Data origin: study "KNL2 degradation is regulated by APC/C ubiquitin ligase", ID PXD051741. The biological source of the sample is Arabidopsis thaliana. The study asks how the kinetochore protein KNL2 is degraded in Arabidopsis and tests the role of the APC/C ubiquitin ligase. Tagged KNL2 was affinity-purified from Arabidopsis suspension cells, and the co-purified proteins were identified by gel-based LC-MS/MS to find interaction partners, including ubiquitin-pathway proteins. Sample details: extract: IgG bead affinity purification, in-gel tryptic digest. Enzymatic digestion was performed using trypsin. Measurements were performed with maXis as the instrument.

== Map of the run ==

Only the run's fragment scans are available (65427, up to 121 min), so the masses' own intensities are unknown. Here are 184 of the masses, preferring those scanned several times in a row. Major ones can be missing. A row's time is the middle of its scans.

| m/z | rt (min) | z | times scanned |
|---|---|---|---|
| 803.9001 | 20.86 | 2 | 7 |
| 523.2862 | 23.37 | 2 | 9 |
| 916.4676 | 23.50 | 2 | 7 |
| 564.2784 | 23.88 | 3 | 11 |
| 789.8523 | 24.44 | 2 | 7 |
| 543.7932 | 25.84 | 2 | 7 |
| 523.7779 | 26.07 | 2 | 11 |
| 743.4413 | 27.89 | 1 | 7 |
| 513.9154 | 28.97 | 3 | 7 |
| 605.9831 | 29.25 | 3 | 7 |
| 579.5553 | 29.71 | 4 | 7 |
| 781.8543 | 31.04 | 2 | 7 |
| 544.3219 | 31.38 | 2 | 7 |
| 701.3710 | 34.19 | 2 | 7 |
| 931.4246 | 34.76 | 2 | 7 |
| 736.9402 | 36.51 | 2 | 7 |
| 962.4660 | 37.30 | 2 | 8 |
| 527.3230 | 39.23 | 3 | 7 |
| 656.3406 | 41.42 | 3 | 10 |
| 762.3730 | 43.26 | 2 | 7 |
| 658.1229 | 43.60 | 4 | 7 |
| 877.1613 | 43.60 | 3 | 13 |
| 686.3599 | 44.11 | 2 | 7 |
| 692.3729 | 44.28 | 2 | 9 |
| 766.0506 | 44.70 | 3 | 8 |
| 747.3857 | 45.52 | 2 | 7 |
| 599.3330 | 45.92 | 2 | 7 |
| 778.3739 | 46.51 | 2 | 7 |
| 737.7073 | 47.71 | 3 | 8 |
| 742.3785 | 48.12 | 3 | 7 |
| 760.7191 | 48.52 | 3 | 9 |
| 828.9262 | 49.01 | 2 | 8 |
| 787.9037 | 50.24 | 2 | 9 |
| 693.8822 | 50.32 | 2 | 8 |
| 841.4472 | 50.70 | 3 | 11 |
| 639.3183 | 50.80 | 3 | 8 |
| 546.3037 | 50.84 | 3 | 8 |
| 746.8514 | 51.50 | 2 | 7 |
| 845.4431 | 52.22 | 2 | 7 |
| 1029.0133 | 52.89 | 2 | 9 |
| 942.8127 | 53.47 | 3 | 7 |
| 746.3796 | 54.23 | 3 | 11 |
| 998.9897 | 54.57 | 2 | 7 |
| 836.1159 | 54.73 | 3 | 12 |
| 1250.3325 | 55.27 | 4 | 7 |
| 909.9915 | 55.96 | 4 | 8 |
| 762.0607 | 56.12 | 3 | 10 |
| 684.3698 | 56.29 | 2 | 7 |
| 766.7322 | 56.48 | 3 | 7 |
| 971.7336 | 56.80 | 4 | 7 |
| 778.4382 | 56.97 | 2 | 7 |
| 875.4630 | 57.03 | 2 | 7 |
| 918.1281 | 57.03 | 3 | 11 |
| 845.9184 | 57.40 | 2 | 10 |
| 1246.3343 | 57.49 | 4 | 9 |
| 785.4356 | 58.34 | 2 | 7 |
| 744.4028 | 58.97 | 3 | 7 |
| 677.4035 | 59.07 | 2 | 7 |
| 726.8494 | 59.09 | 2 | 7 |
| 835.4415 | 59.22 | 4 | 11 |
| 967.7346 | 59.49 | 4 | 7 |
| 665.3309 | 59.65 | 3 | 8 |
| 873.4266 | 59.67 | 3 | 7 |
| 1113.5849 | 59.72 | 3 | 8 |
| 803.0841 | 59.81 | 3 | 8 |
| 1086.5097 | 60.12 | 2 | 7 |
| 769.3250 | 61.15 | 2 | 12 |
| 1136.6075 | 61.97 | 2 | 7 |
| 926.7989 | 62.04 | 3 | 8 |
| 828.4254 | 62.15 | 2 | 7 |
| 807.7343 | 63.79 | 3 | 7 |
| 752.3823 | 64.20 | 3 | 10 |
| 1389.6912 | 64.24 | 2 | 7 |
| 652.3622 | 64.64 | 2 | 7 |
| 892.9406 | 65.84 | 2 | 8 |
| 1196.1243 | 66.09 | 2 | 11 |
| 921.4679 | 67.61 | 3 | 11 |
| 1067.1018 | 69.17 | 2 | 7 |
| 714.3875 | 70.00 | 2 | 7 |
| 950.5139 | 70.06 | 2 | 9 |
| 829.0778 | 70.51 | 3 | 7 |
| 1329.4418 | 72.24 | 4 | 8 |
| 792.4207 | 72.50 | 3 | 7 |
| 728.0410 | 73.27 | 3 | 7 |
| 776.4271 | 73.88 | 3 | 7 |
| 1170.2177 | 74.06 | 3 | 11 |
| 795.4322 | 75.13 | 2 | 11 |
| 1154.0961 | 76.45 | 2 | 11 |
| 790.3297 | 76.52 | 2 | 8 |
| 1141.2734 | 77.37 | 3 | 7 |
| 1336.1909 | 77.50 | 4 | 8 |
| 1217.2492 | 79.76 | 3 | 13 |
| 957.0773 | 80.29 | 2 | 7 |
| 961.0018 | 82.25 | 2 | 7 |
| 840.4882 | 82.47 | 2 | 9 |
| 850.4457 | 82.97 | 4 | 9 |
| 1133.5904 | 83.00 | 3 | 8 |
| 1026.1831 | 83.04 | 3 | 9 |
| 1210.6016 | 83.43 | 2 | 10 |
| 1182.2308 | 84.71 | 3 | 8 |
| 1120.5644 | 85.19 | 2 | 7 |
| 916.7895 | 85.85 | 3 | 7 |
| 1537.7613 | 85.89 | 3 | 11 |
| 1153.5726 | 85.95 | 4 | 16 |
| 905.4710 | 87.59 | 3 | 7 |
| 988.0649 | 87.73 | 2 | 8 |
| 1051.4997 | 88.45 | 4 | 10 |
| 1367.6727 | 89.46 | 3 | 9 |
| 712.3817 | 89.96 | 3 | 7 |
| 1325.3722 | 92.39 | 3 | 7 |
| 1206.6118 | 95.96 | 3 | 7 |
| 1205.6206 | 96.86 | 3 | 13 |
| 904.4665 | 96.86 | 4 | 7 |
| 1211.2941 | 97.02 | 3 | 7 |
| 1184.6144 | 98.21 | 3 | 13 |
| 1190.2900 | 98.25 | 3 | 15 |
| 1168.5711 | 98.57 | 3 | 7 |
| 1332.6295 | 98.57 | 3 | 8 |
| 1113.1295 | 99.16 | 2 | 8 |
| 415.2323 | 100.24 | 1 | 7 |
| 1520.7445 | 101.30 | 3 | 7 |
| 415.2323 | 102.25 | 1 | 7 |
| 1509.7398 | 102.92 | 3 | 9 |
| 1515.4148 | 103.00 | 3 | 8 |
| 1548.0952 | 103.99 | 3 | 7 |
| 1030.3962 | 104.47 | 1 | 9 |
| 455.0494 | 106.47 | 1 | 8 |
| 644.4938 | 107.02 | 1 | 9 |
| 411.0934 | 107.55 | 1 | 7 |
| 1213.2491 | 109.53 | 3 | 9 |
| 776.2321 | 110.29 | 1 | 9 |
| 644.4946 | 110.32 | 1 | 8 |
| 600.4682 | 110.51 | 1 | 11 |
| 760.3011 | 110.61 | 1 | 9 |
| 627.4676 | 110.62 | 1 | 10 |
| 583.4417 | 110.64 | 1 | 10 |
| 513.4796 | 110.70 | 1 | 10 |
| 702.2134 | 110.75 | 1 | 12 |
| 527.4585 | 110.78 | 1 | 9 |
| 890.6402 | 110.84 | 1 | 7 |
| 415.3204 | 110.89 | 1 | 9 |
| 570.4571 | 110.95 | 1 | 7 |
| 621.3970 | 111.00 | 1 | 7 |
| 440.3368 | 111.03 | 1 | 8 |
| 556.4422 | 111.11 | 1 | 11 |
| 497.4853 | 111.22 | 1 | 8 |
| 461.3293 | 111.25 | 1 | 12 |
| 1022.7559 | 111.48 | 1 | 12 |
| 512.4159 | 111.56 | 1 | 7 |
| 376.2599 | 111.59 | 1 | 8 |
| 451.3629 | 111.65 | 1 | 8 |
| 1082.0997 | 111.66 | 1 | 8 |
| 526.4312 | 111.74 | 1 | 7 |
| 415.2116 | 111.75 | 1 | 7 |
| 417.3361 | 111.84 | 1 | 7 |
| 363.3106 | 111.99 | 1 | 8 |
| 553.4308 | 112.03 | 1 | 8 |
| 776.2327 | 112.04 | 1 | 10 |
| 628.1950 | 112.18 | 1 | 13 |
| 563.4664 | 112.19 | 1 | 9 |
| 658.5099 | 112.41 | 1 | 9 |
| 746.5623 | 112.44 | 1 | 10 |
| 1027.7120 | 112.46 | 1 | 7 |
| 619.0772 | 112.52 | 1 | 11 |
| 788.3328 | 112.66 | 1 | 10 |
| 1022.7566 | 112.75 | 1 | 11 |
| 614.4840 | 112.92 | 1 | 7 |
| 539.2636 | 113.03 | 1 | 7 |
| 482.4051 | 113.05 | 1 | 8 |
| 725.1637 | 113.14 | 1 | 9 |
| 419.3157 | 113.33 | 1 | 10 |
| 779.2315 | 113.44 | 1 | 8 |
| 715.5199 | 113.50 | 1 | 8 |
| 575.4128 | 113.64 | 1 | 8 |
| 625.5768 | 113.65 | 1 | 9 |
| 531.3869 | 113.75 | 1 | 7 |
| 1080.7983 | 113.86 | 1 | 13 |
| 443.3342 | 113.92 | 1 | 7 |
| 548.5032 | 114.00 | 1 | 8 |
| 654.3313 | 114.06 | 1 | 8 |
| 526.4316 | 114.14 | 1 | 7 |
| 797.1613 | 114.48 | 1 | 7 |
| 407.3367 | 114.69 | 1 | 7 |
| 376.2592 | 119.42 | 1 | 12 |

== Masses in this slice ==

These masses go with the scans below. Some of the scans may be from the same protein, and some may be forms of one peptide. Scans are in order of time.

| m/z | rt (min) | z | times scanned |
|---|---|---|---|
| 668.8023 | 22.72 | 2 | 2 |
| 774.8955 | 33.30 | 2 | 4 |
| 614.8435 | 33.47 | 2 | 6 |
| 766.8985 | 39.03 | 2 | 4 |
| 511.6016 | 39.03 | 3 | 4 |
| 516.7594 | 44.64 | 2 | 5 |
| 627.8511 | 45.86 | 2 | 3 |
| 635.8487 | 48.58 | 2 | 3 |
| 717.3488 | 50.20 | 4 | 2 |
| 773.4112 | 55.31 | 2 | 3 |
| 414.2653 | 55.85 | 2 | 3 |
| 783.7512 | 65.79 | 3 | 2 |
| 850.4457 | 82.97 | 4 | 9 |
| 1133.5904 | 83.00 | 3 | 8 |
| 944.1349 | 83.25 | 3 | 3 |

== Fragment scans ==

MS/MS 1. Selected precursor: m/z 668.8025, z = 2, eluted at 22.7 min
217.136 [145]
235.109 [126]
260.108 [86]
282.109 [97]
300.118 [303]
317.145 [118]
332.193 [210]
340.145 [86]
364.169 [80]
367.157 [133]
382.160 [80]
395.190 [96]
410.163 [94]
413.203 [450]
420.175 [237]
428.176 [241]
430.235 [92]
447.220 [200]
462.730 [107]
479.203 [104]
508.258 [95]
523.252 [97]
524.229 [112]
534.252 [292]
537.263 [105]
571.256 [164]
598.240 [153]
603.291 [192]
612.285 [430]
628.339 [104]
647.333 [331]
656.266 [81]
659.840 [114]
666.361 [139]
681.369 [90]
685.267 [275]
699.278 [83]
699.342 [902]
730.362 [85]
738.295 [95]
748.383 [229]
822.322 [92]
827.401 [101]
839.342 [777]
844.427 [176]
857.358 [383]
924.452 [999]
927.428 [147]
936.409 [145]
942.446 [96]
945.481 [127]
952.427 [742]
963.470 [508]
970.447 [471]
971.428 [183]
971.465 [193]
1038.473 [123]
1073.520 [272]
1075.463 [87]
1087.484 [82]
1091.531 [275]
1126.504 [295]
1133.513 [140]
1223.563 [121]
Candidates:
1. NSVC[Carbamidomethyl]HSATIYAN (0.65)
2. none of these (0.35)
Protein: 26S proteasome non-ATPase regulatory subunit 1 homolog A (RPN2A, O48844) (or a close relative), if the peptide is right
Assigned peaks: 367.157 = y3+, 598.240 = b5+, 685.267 = b6+, 857.358 = b8+, 970.447 = b9+, 1133.513 = b10+, 738.295 = b7-H2O+, 839.342 = b8-H2O+, 420.175 = b8-H2O++, 952.427 = b9-H2O+, 942.446 = a9+

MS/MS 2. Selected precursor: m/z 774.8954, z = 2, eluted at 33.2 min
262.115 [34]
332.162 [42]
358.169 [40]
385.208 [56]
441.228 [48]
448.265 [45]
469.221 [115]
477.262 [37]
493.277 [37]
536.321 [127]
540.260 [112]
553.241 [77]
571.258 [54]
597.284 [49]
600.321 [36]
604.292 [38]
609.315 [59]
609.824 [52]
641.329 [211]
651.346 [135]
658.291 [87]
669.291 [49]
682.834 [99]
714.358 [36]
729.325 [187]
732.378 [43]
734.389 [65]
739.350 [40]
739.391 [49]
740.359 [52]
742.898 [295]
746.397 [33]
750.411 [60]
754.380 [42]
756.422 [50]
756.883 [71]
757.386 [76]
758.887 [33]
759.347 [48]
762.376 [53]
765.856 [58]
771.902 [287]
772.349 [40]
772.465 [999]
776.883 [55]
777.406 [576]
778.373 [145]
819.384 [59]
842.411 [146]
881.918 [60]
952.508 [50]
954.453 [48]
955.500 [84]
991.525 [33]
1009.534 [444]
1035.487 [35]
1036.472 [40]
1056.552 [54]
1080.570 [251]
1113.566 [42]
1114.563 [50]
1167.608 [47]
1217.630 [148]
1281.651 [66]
Candidates:
1. AIM[Oxidation]HAGTTVDTFLR (0.99)
Protein: 26S proteasome non-ATPase regulatory subunit 1 homolog A (RPN2A, O48844) (or a close relative)
Assigned peaks: 536.321 = y4+, 651.346 = y5+, 750.411 = y6+, 952.508 = y8+, 1009.534 = y9+, 1080.570 = y10+, 1217.630 = y11+, 609.315 = y11++, 682.834 = y12++, 739.391 = y13++, 332.162 = b3+, 469.221 = b4+, 540.260 = b5+, 597.284 = b6+, 991.525 = y9-H2O+, 600.321 = y11-H2O++, 441.228 = a4+, 742.898 = p-CH4SO++

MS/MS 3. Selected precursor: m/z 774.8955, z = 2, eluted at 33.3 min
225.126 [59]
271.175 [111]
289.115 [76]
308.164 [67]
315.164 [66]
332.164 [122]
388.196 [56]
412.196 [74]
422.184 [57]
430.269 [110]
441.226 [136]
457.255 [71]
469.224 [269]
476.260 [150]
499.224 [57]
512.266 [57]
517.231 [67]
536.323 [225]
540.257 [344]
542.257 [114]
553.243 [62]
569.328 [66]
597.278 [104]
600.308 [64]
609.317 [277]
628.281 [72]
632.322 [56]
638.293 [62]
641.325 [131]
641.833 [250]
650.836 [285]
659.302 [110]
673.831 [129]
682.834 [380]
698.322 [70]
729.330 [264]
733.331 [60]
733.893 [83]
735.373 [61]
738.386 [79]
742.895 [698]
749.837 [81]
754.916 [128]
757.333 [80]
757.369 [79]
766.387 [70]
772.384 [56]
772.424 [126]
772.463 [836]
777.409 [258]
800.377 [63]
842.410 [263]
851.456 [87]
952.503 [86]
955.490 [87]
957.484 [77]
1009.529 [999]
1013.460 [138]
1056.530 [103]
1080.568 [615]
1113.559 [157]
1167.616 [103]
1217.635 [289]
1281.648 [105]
The same precursor as scan 2 and at about the same time. The peaks in common include scan 2's b6+, y4+, y8+, y9+, y10+, y11+, y11++ and y12++.
Candidates:
1. AIM[Oxidation]HAGTTVDTFLR (0.99)
Protein: 26S proteasome non-ATPase regulatory subunit 1 homolog A (RPN2A, O48844) (or a close relative)
Assigned peaks: 536.323 = y4+, 851.456 = y7+, 952.503 = y8+, 1009.529 = y9+, 1080.568 = y10+, 1217.635 = y11+, 609.317 = y11++, 682.834 = y12++, 332.164 = b3+, 469.224 = b4+, 540.257 = b5+, 597.278 = b6+, 698.322 = b7+, 1013.460 = b10+, 271.175 = y2-NH3+, 600.308 = y11-H2O++, 650.836 = y12-CH4SO++, 673.831 = y12-H2O++, 476.260 = b5-CH4SO+, 735.373 = b8-CH4SO+, 441.226 = a4+, 512.266 = a5+, 742.895 = p-CH4SO++, 766.387 = p-NH3++

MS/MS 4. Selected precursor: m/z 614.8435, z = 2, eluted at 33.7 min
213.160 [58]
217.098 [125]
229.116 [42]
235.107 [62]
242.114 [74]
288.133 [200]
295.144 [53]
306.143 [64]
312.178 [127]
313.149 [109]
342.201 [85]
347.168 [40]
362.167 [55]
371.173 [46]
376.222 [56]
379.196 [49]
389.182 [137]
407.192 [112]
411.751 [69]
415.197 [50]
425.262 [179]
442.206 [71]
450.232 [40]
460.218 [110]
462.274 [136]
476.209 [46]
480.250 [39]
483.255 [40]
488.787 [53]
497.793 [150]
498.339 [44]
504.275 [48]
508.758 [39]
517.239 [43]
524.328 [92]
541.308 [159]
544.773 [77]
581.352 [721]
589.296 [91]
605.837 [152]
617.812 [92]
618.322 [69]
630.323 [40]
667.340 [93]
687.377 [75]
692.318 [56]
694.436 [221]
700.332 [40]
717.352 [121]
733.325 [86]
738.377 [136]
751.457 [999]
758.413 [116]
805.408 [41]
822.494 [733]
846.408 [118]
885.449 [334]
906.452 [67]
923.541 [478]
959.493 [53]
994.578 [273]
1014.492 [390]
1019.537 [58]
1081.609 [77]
Candidates:
1. FSATAGLGVIHR (0.99)
Protein: 26S proteasome non-ATPase regulatory subunit 1 homolog A (RPN2A, O48844) (or a close relative)
Assigned peaks: 312.178 = y2+, 425.262 = y3+, 524.328 = y4+, 581.352 = y5+, 694.436 = y6+, 751.457 = y7+, 822.494 = y8+, 411.751 = y8++, 923.541 = y9+, 462.274 = y9++, 994.578 = y10+, 497.793 = y10++, 1081.609 = y11+, 541.308 = y11++, 235.107 = b2+, 306.143 = b3+, 407.192 = b4+, 488.787 = y10-H2O++, 217.098 = b2-H2O+, 288.133 = b3-H2O+, 389.182 = b4-H2O+, 460.218 = b5-H2O+, 517.239 = b6-H2O+, 630.323 = b7-H2O+, 379.196 = a4+, 605.837 = p-H2O++, 213.160 = internal-VI

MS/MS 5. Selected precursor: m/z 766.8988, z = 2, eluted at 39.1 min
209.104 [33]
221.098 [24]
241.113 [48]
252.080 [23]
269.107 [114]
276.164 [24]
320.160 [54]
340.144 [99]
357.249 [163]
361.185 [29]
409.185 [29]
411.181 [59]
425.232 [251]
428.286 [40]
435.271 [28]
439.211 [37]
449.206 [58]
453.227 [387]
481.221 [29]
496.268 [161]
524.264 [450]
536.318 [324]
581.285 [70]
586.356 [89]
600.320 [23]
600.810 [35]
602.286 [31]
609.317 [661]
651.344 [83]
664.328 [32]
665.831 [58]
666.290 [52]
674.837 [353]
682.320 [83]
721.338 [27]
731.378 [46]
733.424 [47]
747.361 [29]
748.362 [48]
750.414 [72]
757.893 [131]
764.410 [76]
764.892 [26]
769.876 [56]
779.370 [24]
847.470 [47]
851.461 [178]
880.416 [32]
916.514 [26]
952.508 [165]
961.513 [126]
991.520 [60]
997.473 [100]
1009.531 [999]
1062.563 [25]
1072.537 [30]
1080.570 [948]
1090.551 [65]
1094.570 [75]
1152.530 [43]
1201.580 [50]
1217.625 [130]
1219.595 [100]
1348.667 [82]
Compared with scan 2, the neutral mass is about 15.99 Da lighter. Shared peaks include scan 2's y4+, y5+, y6+, y8+, y9+, y10+, y11+ and y11++. Moved by the same mass, divided by the ion's charge: scan 2's b4+ to 453.227, b5+ to 524.264, b6+ to 581.285, y12++ to 674.837, y13++ to 731.378.
Candidates:
1. AIMHAGTTVDTFLR (0.99)
Protein: 26S proteasome non-ATPase regulatory subunit 1 homolog A (RPN2A, O48844) (or a close relative)
Assigned peaks: 435.271 = y3+, 536.318 = y4+, 651.344 = y5+, 750.414 = y6+, 851.461 = y7+, 952.508 = y8+, 1009.531 = y9+, 1080.570 = y10+, 1217.625 = y11+, 609.317 = y11++, 1348.667 = y12+, 674.837 = y12++, 731.378 = y13++, 453.227 = b4+, 524.264 = b5+, 581.285 = b6+, 997.473 = b10+, 991.520 = y9-H2O+, 496.268 = y9-H2O++, 1062.563 = y10-H2O+, 665.831 = y12-H2O++, 664.328 = b7-H2O+, 425.232 = a4+, 757.893 = p-H2O++, 209.104 = internal-HA, 241.113 = internal-MH-CO, 269.107 = internal-MH, 340.144 = internal-MHA

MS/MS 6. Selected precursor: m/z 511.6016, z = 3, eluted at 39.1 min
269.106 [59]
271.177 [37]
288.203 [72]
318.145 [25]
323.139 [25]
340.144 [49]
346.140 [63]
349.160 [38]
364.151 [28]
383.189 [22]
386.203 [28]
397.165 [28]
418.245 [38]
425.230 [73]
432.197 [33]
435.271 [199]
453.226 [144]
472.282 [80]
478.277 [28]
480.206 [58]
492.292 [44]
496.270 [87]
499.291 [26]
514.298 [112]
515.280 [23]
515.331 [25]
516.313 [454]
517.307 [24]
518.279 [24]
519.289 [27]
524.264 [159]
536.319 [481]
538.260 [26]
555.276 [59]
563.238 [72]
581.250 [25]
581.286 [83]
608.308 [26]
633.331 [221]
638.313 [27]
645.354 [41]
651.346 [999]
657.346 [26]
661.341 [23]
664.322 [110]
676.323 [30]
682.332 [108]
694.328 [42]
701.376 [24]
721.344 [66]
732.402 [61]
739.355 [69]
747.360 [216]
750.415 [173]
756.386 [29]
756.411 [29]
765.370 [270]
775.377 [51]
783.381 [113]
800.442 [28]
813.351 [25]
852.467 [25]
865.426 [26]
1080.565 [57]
Same neutral mass as scan 5, in a different charge state and at about the same time. The peaks in common include that scan's b4+, b5+, b6+, y3+, y4+, y5+, y6+ and y10+.
Candidates:
1. AIMHAGTTVDTFLR (0.99)
Protein: 26S proteasome non-ATPase regulatory subunit 1 homolog A (RPN2A, O48844) (or a close relative)
Assigned peaks: 288.203 = y2+, 435.271 = y3+, 536.319 = y4+, 651.346 = y5+, 750.415 = y6+, 1080.565 = y10+, 453.226 = b4+, 524.264 = b5+, 581.286 = b6+, 682.332 = b7+, 783.381 = b8+, 271.177 = y2-NH3+, 418.245 = y3-NH3+, 519.289 = y4-NH3+, 633.331 = y5-H2O+, 732.402 = y6-H2O+, 664.322 = b7-H2O+, 765.370 = b8-H2O+, 383.189 = b8-H2O++, 425.230 = a4+, 496.270 = a5+, 269.106 = internal-MH, 340.144 = internal-MHA, 346.140 = internal-DTF-H2O, 364.151 = internal-DTF, 397.165 = internal-MHAG

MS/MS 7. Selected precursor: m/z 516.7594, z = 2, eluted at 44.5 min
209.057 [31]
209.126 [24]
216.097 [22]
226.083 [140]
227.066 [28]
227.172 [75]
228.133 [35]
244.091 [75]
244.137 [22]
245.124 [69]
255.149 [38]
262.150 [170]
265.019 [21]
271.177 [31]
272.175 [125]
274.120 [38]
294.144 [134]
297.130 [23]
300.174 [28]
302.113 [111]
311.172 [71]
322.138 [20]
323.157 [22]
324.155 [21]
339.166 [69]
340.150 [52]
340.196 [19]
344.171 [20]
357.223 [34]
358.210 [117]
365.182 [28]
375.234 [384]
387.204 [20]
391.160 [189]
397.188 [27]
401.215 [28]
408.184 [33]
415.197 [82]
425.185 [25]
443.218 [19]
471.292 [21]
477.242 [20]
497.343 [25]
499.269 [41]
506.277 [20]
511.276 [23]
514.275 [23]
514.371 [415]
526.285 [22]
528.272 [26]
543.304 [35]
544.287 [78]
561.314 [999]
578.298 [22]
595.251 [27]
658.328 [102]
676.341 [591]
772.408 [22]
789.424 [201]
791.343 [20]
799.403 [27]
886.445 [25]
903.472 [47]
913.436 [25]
Candidates:
1. ENLDWLSR (0.99)
Protein: 26S proteasome non-ATPase regulatory subunit 1 homolog A (RPN2A, O48844) (or a close relative)
Assigned peaks: 262.150 = y2+, 375.234 = y3+, 561.314 = y4+, 676.341 = y5+, 789.424 = y6+, 903.472 = y7+, 244.091 = b2+, 244.137 = y2-H2O+, 245.124 = y2-NH3+, 357.223 = y3-H2O+, 358.210 = y3-NH3+, 543.304 = y4-H2O+, 544.287 = y4-NH3+, 658.328 = y5-H2O+, 886.445 = y7-NH3+, 226.083 = b2-H2O+, 227.066 = b2-NH3+, 339.166 = b3-H2O+, 340.150 = b3-NH3+, 216.097 = a2+, 228.133 = internal-NL, 274.120 = internal-DW-CO, 302.113 = internal-DW, 387.204 = internal-WLS, 415.197 = internal-LDW

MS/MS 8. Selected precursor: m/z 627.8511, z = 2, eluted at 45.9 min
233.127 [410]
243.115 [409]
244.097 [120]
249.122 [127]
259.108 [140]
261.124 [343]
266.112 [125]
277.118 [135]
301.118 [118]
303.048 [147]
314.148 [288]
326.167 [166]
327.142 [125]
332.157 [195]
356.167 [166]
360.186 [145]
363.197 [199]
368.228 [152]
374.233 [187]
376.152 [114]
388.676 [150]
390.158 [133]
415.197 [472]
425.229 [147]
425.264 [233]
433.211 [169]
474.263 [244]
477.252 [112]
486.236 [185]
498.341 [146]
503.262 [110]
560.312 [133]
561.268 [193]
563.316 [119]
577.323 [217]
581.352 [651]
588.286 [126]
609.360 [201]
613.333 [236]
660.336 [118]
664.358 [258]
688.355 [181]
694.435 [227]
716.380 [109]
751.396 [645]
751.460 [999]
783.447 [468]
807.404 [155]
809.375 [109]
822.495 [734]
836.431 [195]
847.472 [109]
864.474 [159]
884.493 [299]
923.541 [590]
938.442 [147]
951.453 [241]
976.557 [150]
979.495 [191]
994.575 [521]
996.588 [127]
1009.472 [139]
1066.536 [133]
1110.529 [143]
Compared with scan 4, the neutral mass is about 26.02 Da heavier. Recurring here: that scan's y3+, y5+, y6+, y7+, y8+, y9+ and y10+. Shifted by that mass: that scan's b2+ to 261.124, b3+ to 332.157, b4+ to 433.211.
Candidates:
1. [Delta:H(2)C(2)]-FSATAGLGVIHR (0.85)
2. none of these (0.15)
Protein: 26S proteasome non-ATPase regulatory subunit 1 homolog A (RPN2A, O48844) (or a close relative)
Assigned peaks: 425.264 = y3+, 581.352 = y5+, 694.435 = y6+, 751.460 = y7+, 822.495 = y8+, 923.541 = y9+, 994.575 = y10+, 261.124 = b2+, 332.157 = b3+, 433.211 = b4+, 561.268 = b6+, 976.557 = y10-H2O+, 243.115 = b2-H2O+, 314.148 = b3-H2O+, 415.197 = b4-H2O+, 486.236 = b5-H2O+, 233.127 = a2+

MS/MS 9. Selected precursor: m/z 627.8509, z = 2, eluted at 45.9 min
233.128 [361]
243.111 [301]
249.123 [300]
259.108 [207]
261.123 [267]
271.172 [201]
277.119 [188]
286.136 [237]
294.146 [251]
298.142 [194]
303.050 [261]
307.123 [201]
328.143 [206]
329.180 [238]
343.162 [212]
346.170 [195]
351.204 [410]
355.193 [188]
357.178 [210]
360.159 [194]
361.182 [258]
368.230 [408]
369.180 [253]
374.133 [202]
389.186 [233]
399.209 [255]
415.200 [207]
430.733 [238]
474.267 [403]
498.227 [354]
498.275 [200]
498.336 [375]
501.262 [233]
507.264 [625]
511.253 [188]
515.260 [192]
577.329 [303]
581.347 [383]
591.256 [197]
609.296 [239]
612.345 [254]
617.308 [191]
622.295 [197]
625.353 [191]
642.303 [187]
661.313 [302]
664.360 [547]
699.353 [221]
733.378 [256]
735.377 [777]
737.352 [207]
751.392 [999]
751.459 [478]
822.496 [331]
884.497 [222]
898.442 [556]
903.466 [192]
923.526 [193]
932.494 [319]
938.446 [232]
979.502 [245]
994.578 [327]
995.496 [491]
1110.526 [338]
The same neutral mass and time as scan 8, whose b2+, y5+, y7+, y8+, y9+ and y10+ recur. So this is probably the same peptide, though this scan can't settle it alone.
Candidates: unknown

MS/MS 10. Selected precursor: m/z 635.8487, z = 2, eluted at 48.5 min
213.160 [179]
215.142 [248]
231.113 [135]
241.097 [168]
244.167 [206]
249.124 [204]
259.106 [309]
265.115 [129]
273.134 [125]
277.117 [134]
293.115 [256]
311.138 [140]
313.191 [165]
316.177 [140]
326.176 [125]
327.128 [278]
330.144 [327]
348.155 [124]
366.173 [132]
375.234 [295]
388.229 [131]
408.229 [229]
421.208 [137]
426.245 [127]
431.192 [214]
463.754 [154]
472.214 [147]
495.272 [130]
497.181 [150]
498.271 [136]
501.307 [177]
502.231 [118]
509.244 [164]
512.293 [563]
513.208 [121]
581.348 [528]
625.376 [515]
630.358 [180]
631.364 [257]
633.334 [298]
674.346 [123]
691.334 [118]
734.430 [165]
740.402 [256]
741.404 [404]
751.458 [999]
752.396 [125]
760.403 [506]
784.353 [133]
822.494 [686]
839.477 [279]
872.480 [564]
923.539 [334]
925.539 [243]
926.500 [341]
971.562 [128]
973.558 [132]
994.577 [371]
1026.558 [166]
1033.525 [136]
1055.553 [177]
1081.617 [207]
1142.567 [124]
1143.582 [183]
Relative to scan 4, this peptide measures about 42.01 Da heavier. The peaks in common include that scan's y5+, y7+, y8+, y9+, y10+ and y11+. Moved by the same mass: scan 4's b2+ to 277.117, b3+ to 348.155.
Candidates:
1. [Acetyl]-FSATAGLGVIHR (0.70)
2. none of these (0.30)
Protein: 26S proteasome non-ATPase regulatory subunit 1 homolog A (RPN2A, O48844) (or a close relative), if the peptide is right
Assigned peaks: 581.348 = y5+, 751.458 = y7+, 822.494 = y8+, 923.539 = y9+, 994.577 = y10+, 1081.617 = y11+, 277.117 = b2+, 348.155 = b3+, 734.430 = y7-NH3+, 259.106 = b2-H2O+, 330.144 = b3-H2O+, 431.192 = b4-H2O+, 502.231 = b5-H2O+, 249.124 = a2+

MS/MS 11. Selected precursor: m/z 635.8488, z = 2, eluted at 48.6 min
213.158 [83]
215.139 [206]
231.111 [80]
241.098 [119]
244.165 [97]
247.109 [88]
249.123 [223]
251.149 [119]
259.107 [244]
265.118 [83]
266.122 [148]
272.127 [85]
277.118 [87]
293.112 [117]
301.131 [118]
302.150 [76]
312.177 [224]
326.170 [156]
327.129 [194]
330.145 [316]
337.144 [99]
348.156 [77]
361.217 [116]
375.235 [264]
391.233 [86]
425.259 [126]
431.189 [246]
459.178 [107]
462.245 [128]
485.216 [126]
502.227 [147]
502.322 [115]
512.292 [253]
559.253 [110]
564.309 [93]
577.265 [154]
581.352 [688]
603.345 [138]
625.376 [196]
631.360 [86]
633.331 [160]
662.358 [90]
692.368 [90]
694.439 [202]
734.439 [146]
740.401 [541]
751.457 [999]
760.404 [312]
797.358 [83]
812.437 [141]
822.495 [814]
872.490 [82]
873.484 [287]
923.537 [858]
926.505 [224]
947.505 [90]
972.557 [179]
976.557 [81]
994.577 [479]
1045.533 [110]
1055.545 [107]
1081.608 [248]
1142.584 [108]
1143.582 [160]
Relative to scan 4, the neutral mass is about 42.01 Da heavier. Recurring here: scan 4's y3+, y5+, y6+, y7+, y8+, y9+, y10+ and y11+. Shifted by that mass: scan 4's b2+ to 277.118, b3+ to 348.156.
Candidates:
1. [Acetyl]-FSATAGLGVIHR (0.80)
2. none of these (0.20)
Protein: 26S proteasome non-ATPase regulatory subunit 1 homolog A (RPN2A, O48844) (or a close relative), if the peptide is right
Assigned peaks: 312.177 = y2+, 425.259 = y3+, 581.352 = y5+, 694.439 = y6+, 751.457 = y7+, 822.495 = y8+, 923.537 = y9+, 994.577 = y10+, 1081.608 = y11+, 277.118 = b2+, 348.156 = b3+, 577.265 = b6+, 734.439 = y7-NH3+, 976.557 = y10-H2O+, 259.107 = b2-H2O+, 330.145 = b3-H2O+, 431.189 = b4-H2O+, 502.227 = b5-H2O+, 559.253 = b6-H2O+, 249.123 = a2+, 213.158 = internal-VI, 251.149 = internal-IH

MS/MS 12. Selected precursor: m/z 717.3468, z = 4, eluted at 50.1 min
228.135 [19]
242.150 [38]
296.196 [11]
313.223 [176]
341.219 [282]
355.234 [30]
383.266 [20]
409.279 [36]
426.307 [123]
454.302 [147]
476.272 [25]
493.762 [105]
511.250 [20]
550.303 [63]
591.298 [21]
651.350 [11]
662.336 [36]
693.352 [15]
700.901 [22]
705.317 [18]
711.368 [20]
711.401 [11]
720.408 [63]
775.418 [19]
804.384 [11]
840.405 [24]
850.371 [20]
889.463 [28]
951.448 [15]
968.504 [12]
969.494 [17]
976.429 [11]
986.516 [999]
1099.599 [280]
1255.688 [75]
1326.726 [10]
Candidates:
1. NSVC[Carbamidomethyl]HSATIYANAIM[Oxidation]HAGTTVDTFLR (0.60)
2. none of these (0.40)
Protein: 26S proteasome non-ATPase regulatory subunit 1 homolog A (RPN2A, O48844) (or a close relative), if the peptide is right
Assigned peaks: 651.350 = y5+

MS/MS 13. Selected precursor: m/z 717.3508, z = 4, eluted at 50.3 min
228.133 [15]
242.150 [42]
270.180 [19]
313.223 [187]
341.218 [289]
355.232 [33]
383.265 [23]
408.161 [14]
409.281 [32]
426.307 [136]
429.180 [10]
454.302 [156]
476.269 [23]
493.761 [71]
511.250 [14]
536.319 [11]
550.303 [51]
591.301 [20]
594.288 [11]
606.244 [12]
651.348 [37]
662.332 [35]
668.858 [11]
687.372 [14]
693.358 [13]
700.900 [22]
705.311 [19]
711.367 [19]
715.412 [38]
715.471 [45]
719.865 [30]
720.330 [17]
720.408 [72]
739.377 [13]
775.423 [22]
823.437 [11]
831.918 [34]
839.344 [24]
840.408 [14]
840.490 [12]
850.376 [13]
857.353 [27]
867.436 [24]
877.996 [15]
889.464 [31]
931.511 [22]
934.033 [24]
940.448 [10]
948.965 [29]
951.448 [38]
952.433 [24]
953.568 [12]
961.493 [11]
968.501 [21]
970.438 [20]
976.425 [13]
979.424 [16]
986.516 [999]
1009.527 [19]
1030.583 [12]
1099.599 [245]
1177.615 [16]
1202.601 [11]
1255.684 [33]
Against scan 2, this peptide measures about 1317.60 Da heavier. The peaks in common include scan 2's y4+, y5+, y9+ and y13++.
Candidates:
1. NSVC[Carbamidomethyl]HSATIYANAIM[Oxidation]HAGTTVDTFLR (0.90)
Protein: 26S proteasome non-ATPase regulatory subunit 1 homolog A (RPN2A, O48844) (or a close relative)
Assigned peaks: 536.319 = y4+, 651.348 = y5+, 1009.527 = y9+, 739.377 = y13++, 831.918 = y15++, 867.436 = y16++, 948.965 = y17++, 857.353 = b8+, 429.180 = b8++, 970.438 = b9+, 940.448 = y17-NH3++, 839.344 = b8-H2O+, 952.433 = b9-H2O+

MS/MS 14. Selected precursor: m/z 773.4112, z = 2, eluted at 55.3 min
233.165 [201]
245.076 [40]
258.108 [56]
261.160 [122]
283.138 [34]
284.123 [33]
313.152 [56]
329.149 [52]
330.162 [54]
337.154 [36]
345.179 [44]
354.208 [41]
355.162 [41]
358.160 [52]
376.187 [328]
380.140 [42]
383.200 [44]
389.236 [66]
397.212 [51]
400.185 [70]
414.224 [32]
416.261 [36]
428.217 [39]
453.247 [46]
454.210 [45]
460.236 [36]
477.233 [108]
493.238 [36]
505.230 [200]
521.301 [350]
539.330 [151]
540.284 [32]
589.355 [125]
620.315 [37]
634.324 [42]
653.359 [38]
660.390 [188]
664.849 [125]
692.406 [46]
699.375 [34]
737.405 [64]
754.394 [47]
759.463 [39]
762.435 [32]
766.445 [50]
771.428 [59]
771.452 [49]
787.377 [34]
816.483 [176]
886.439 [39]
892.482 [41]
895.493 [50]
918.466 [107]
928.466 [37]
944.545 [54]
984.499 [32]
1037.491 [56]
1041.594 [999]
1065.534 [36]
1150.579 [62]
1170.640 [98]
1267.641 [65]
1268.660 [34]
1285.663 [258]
Candidates:
1. FLDEPQGVASILEK (0.99)
Protein: 26S proteasome non-ATPase regulatory subunit 1 homolog A (RPN2A, O48844) (or a close relative)
Assigned peaks: 389.236 = y3+, 589.355 = y5+, 660.390 = y6+, 759.463 = y7+, 816.483 = y8+, 944.545 = y9+, 1041.594 = y10+, 521.301 = y10++, 1170.640 = y11+, 1285.663 = y12+, 261.160 = b2+, 376.187 = b3+, 505.230 = b4+, 886.439 = b8+, 1267.641 = y12-H2O+, 634.324 = y12-H2O++, 233.165 = a2+, 477.233 = a4+, 245.076 = internal-DE, 283.138 = internal-PQG, 337.154 = internal-EPQ-H2O, 355.162 = internal-EPQ, 358.160 = internal-LDE, 453.247 = internal-PQGVA

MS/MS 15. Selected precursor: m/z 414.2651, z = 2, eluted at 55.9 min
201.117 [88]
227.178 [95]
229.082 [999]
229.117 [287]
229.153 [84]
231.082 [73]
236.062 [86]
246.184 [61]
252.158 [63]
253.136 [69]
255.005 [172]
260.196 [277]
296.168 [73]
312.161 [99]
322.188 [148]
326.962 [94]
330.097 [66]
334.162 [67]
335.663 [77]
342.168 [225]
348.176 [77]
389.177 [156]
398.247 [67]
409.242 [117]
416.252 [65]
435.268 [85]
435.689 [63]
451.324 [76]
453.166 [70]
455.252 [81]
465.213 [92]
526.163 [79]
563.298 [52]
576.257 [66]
Candidates:
1. [Delta:H(2)C(2)]-SDLLILK (0.85)
2. none of these (0.15)
Protein: 26S proteasome non-ATPase regulatory subunit 1 homolog A (RPN2A, O48844) (or a close relative)
Assigned peaks: 260.196 = y2+, 229.082 = b2+, 342.168 = b3+, 455.252 = b4+

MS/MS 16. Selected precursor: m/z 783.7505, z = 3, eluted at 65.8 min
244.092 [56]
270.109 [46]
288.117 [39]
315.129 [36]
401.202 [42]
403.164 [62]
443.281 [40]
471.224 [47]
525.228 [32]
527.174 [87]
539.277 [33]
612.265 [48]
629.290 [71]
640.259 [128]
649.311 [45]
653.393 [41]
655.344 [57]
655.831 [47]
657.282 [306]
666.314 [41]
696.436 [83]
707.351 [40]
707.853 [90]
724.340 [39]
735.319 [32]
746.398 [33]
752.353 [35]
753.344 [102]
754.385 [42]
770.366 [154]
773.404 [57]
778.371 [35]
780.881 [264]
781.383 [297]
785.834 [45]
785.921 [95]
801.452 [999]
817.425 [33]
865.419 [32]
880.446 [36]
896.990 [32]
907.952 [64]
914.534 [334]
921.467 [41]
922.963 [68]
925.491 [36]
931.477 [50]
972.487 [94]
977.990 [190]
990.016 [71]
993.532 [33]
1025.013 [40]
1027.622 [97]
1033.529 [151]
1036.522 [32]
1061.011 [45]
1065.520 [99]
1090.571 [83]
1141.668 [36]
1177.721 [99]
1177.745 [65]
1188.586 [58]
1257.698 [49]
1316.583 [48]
Candidates:
1. GILSGETSIQLTLQFLYSHNK (0.90)
Protein: 26S proteasome non-ATPase regulatory subunit 1 homolog A (RPN2A, O48844) (or a close relative)
Assigned peaks: 1036.522 = y8+, 746.398 = y12++, 896.990 = y15++, 990.016 = y17++, 1033.529 = y18++, 1025.013 = y18-NH3++, 539.277 = b6-H2O+

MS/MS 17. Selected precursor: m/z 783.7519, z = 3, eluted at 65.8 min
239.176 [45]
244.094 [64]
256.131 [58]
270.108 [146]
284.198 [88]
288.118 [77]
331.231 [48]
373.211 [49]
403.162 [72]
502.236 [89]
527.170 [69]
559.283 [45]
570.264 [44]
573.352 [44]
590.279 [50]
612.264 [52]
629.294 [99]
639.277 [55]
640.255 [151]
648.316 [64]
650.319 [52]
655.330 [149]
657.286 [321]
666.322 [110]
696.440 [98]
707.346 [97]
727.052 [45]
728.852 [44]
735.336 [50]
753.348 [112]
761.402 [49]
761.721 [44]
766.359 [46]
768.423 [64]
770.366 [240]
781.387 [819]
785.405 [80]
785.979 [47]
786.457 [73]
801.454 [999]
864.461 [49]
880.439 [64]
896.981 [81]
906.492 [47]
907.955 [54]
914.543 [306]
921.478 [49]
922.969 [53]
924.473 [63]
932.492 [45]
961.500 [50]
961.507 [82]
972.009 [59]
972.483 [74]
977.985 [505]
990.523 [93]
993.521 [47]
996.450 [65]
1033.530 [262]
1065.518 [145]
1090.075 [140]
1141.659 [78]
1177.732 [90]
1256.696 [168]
Candidates:
1. GILSGETSIQLTLQFLYSHNK (0.90)
Protein: 26S proteasome non-ATPase regulatory subunit 1 homolog A (RPN2A, O48844) (or a close relative)
Assigned peaks: 648.316 = y5+, 761.402 = y6+, 896.981 = y15++, 961.507 = y16++, 1033.530 = y18++, 1090.075 = y19++, 727.052 = y19+++, 284.198 = b3+

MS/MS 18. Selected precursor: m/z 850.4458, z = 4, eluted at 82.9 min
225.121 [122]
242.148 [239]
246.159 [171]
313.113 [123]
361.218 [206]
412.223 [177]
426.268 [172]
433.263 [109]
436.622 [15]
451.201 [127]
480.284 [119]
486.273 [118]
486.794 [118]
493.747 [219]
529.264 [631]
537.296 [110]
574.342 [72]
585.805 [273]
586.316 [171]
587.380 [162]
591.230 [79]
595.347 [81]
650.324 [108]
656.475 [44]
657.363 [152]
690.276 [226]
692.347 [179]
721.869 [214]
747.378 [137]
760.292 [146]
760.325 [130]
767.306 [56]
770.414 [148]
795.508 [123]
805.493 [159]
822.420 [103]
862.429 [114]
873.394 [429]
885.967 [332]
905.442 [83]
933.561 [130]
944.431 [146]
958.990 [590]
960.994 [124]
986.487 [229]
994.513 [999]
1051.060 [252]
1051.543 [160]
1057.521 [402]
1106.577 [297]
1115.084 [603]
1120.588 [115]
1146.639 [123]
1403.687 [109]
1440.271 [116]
Candidates:
1. SENKDDALLALQIAFDLVENEHQAFLLSVR (0.90)
Protein: 26S proteasome non-ATPase regulatory subunit 1 homolog A (RPN2A, O48844)
Assigned peaks: 361.218 = y3+, 587.380 = y5+, 805.493 = y7+, 933.561 = y8+, 657.363 = y11++, 721.869 = y12++, 958.990 = y16++, 994.513 = y17++, 1051.060 = y18++, 1115.084 = y19++, 760.325 = b7+, 873.394 = b8+, 986.487 = b9+, 493.747 = b9++, 1057.521 = b10+, 529.264 = b10++, 585.805 = b11++, 1106.577 = y19-NH3++, 313.113 = b3-H2O+

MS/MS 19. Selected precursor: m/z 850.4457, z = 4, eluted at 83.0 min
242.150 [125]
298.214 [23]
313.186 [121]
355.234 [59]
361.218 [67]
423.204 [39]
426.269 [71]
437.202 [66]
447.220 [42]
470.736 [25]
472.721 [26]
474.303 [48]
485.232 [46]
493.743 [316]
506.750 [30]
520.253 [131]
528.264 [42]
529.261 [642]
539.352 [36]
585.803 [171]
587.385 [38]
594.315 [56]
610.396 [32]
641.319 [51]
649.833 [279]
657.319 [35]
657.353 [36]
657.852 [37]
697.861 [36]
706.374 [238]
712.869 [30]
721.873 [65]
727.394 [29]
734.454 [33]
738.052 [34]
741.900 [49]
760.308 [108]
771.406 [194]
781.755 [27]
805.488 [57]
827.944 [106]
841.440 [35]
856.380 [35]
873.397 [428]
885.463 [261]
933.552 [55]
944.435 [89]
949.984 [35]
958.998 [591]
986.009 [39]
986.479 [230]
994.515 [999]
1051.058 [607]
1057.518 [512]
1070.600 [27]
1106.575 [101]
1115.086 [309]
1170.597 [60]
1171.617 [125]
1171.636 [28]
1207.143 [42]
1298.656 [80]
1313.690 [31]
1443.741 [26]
The same precursor as scan 18 and at about the same time. Shared peaks include that scan's y7+, y8+, y11++, y12++, y16++, y17++, y18++ and y19++.
Candidates:
1. SENKDDALLALQIAFDLVENEHQAFLLSVR (0.99)
Protein: 26S proteasome non-ATPase regulatory subunit 1 homolog A (RPN2A, O48844)
Assigned peaks: 361.218 = y3+, 474.303 = y4+, 587.385 = y5+, 734.454 = y6+, 805.488 = y7+, 933.552 = y8+, 1070.600 = y9+, 1313.690 = y11+, 657.353 = y11++, 721.873 = y12++, 771.406 = y13++, 827.944 = y14++, 885.463 = y15++, 958.998 = y16++, 994.515 = y17++, 1051.058 = y18++, 1115.086 = y19++, 1171.636 = y20++, 1207.143 = y21++, 760.308 = b7+, 873.397 = b8+, 437.202 = b8++, 986.479 = b9+, 493.743 = b9++, 1057.518 = b10+, 529.261 = b10++, 1170.597 = b11+, 585.803 = b11++, 1298.656 = b12+, 649.833 = b12++, 706.374 = b13++, 741.900 = b14++, 712.869 = y12-H2O++, 949.984 = y16-H2O++, 986.009 = y17-NH3++, 1106.575 = y19-NH3++, 856.380 = b8-NH3+, 485.232 = b9-NH3++, 520.253 = b10-H2O++, 641.319 = b12-NH3++, 697.861 = b13-NH3++, 242.150 = internal-LQ, 298.214 = internal-ALL, 313.186 = internal-ALQ, 355.234 = internal-LQI, 426.269 = internal-LALQ, 657.852 = y11++ isotope

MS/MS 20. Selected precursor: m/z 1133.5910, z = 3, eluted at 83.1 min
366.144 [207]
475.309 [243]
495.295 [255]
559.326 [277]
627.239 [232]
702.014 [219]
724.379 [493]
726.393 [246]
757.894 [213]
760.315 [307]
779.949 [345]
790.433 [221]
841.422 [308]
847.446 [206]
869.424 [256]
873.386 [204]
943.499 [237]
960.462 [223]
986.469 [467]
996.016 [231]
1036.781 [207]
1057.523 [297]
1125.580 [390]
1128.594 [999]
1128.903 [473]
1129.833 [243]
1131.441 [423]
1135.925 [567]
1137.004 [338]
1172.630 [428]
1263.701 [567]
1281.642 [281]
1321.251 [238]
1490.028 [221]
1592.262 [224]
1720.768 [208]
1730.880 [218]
Same neutral mass as scan 19, in a different charge state and at about the same time. The peaks in common include that scan's b7+, b8+, b9+ and b10+.
Candidates:
1. SENKDDALLALQIAFDLVENEHQAFLLSVR (0.60)
2. none of these (0.40)
Protein: 26S proteasome non-ATPase regulatory subunit 1 homolog A (RPN2A, O48844), if the peptide is right
Assigned peaks: 1263.701 = y22++, 760.315 = b7+, 873.386 = b8+, 986.469 = b9+, 1057.523 = b10+, 1281.642 = b12-NH3+

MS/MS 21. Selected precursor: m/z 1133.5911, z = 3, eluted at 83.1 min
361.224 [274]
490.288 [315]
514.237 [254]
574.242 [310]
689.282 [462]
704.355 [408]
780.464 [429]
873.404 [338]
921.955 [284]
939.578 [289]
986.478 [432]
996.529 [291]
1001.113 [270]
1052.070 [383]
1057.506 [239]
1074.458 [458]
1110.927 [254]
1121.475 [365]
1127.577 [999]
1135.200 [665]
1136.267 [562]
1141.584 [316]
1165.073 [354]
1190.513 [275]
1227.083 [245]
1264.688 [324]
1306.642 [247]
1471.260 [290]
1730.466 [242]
Same neutral mass as scan 19, in a different charge state and at about the same time. The peaks in common include scan 19's b8+, b9+, b10+ and y3+.
Candidates:
1. SENKDDALLALQIAFDLVENEHQAFLLSVR (0.60)
2. none of these (0.40)
Protein: 26S proteasome non-ATPase regulatory subunit 1 homolog A (RPN2A, O48844), if the peptide is right
Assigned peaks: 361.224 = y3+, 574.242 = b5+, 689.282 = b6+, 873.404 = b8+, 986.478 = b9+, 1057.506 = b10+, 1165.073 = b21++, 1127.577 = p-H2O+++

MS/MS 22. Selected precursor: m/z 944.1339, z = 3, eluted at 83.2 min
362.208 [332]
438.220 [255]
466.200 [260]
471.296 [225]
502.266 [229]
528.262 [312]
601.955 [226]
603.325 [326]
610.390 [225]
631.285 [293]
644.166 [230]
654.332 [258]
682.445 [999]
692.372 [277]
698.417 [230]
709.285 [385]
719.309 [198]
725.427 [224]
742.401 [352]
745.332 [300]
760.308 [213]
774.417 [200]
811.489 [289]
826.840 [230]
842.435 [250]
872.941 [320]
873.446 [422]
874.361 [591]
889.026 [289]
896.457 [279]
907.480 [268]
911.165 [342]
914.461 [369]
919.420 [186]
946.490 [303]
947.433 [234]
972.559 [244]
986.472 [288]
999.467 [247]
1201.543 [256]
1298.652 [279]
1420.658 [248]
Compared with scan 19, the neutral mass is about 568.37 Da lighter. Shared peaks include that scan's b7+, b9+ and b12+. Shifted by that mass: that scan's y11+ to 745.332 (y6+ here).
Candidates:
1. SENKDDALLALQIAFDLVENEHQAF (0.90)
Protein: 26S proteasome non-ATPase regulatory subunit 1 homolog A (RPN2A, O48844)
Assigned peaks: 631.285 = y5+, 745.332 = y6+, 874.361 = y7+, 1201.543 = y10+, 760.308 = b7+, 986.472 = b9+, 1298.652 = b12+, 872.941 = b16++, 914.461 = y16-NH3++, 466.200 = internal-EHQA, 873.446 = b16++ isotope

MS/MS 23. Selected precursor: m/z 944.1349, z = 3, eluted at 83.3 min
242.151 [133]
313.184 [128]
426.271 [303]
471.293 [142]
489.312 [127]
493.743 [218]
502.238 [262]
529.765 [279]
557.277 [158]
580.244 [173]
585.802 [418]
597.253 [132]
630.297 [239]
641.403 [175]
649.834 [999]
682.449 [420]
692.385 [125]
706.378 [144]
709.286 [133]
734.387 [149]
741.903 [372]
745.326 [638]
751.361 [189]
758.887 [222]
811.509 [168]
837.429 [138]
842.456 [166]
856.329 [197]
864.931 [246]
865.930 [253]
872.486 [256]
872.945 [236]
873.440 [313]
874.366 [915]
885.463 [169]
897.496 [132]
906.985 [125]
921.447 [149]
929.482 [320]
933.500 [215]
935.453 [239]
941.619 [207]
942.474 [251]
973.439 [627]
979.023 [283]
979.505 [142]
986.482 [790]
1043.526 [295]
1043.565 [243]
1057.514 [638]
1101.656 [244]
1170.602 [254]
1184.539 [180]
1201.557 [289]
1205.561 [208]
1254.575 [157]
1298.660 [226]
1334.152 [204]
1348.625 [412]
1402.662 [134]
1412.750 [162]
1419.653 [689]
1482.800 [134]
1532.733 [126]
The same precursor as scan 22 and at about the same time. Recurring here: that scan's b9+, b12+, b16++, y6+, y7+ and y10+.
Candidates:
1. SENKDDALLALQIAFDLVENEHQAF (0.99)
Protein: 26S proteasome non-ATPase regulatory subunit 1 homolog A (RPN2A, O48844)
Assigned peaks: 502.238 = y4+, 745.326 = y6+, 874.366 = y7+, 973.439 = y8+, 1201.557 = y10+, 1348.625 = y11+, 1419.653 = y12+, 1532.733 = y13+, 979.505 = y17++, 986.482 = b9+, 493.743 = b9++, 1057.514 = b10+, 1170.602 = b11+, 585.802 = b11++, 1298.660 = b12+, 649.834 = b12++, 706.378 = b13++, 1482.800 = b14+, 741.903 = b14++, 872.945 = b16++, 929.482 = b17++, 979.023 = b18++, 1043.526 = b19++, 1184.539 = y10-NH3+, 242.151 = internal-LQ, 426.271 = internal-LALQ, 873.440 = b16++ isotope

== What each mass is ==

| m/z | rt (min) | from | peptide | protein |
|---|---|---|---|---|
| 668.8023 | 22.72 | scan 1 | NSVC[Carbamidomethyl]HSATIYAN (uncertain) | RPN2A (or a close relative), if the peptide is right |
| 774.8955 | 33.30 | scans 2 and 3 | AIM[Oxidation]HAGTTVDTFLR | RPN2A (or a close relative) |
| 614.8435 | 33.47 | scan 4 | FSATAGLGVIHR | RPN2A (or a close relative) |
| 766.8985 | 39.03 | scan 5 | AIMHAGTTVDTFLR | RPN2A (or a close relative) |
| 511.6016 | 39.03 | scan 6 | AIMHAGTTVDTFLR | RPN2A (or a close relative) |
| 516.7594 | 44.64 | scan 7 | ENLDWLSR | RPN2A (or a close relative) |
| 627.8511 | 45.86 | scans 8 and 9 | [Delta:H(2)C(2)]-FSATAGLGVIHR | RPN2A (or a close relative) |
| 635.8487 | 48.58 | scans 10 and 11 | [Acetyl]-FSATAGLGVIHR (uncertain) | RPN2A (or a close relative), if the peptide is right |
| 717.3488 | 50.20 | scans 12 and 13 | NSVC[Carbamidomethyl]HSATIYANAIM[Oxidation]HAGTTVDTFLR | RPN2A (or a close relative) |
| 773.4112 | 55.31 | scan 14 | FLDEPQGVASILEK | RPN2A (or a close relative) |
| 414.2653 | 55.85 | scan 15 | [Delta:H(2)C(2)]-SDLLILK | RPN2A (or a close relative) |
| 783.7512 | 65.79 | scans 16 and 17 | GILSGETSIQLTLQFLYSHNK | RPN2A (or a close relative) |
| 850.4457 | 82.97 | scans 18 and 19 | SENKDDALLALQIAFDLVENEHQAFLLSVR | RPN2A |
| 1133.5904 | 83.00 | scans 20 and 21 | SENKDDALLALQIAFDLVENEHQAFLLSVR (uncertain) | RPN2A, if the peptide is right |
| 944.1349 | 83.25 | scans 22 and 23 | SENKDDALLALQIAFDLVENEHQAF | RPN2A |

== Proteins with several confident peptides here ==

- Scans 2, 3, 4, 5, 6, 7, 8, 13, 14, 15, 16, 17, 18, 19, 22 and 23: 9 peptides of 26S proteasome non-ATPase regulatory subunit 1 homolog A (RPN2A, O48844). These scans cover residues 226-239, 243-272, 334-361, 371-404 and 411-422 of its 1004 residues. 7 of the peptides could also come from a close relative. Scans 1, 10, 11, 12, 20 and 21 may belong here too.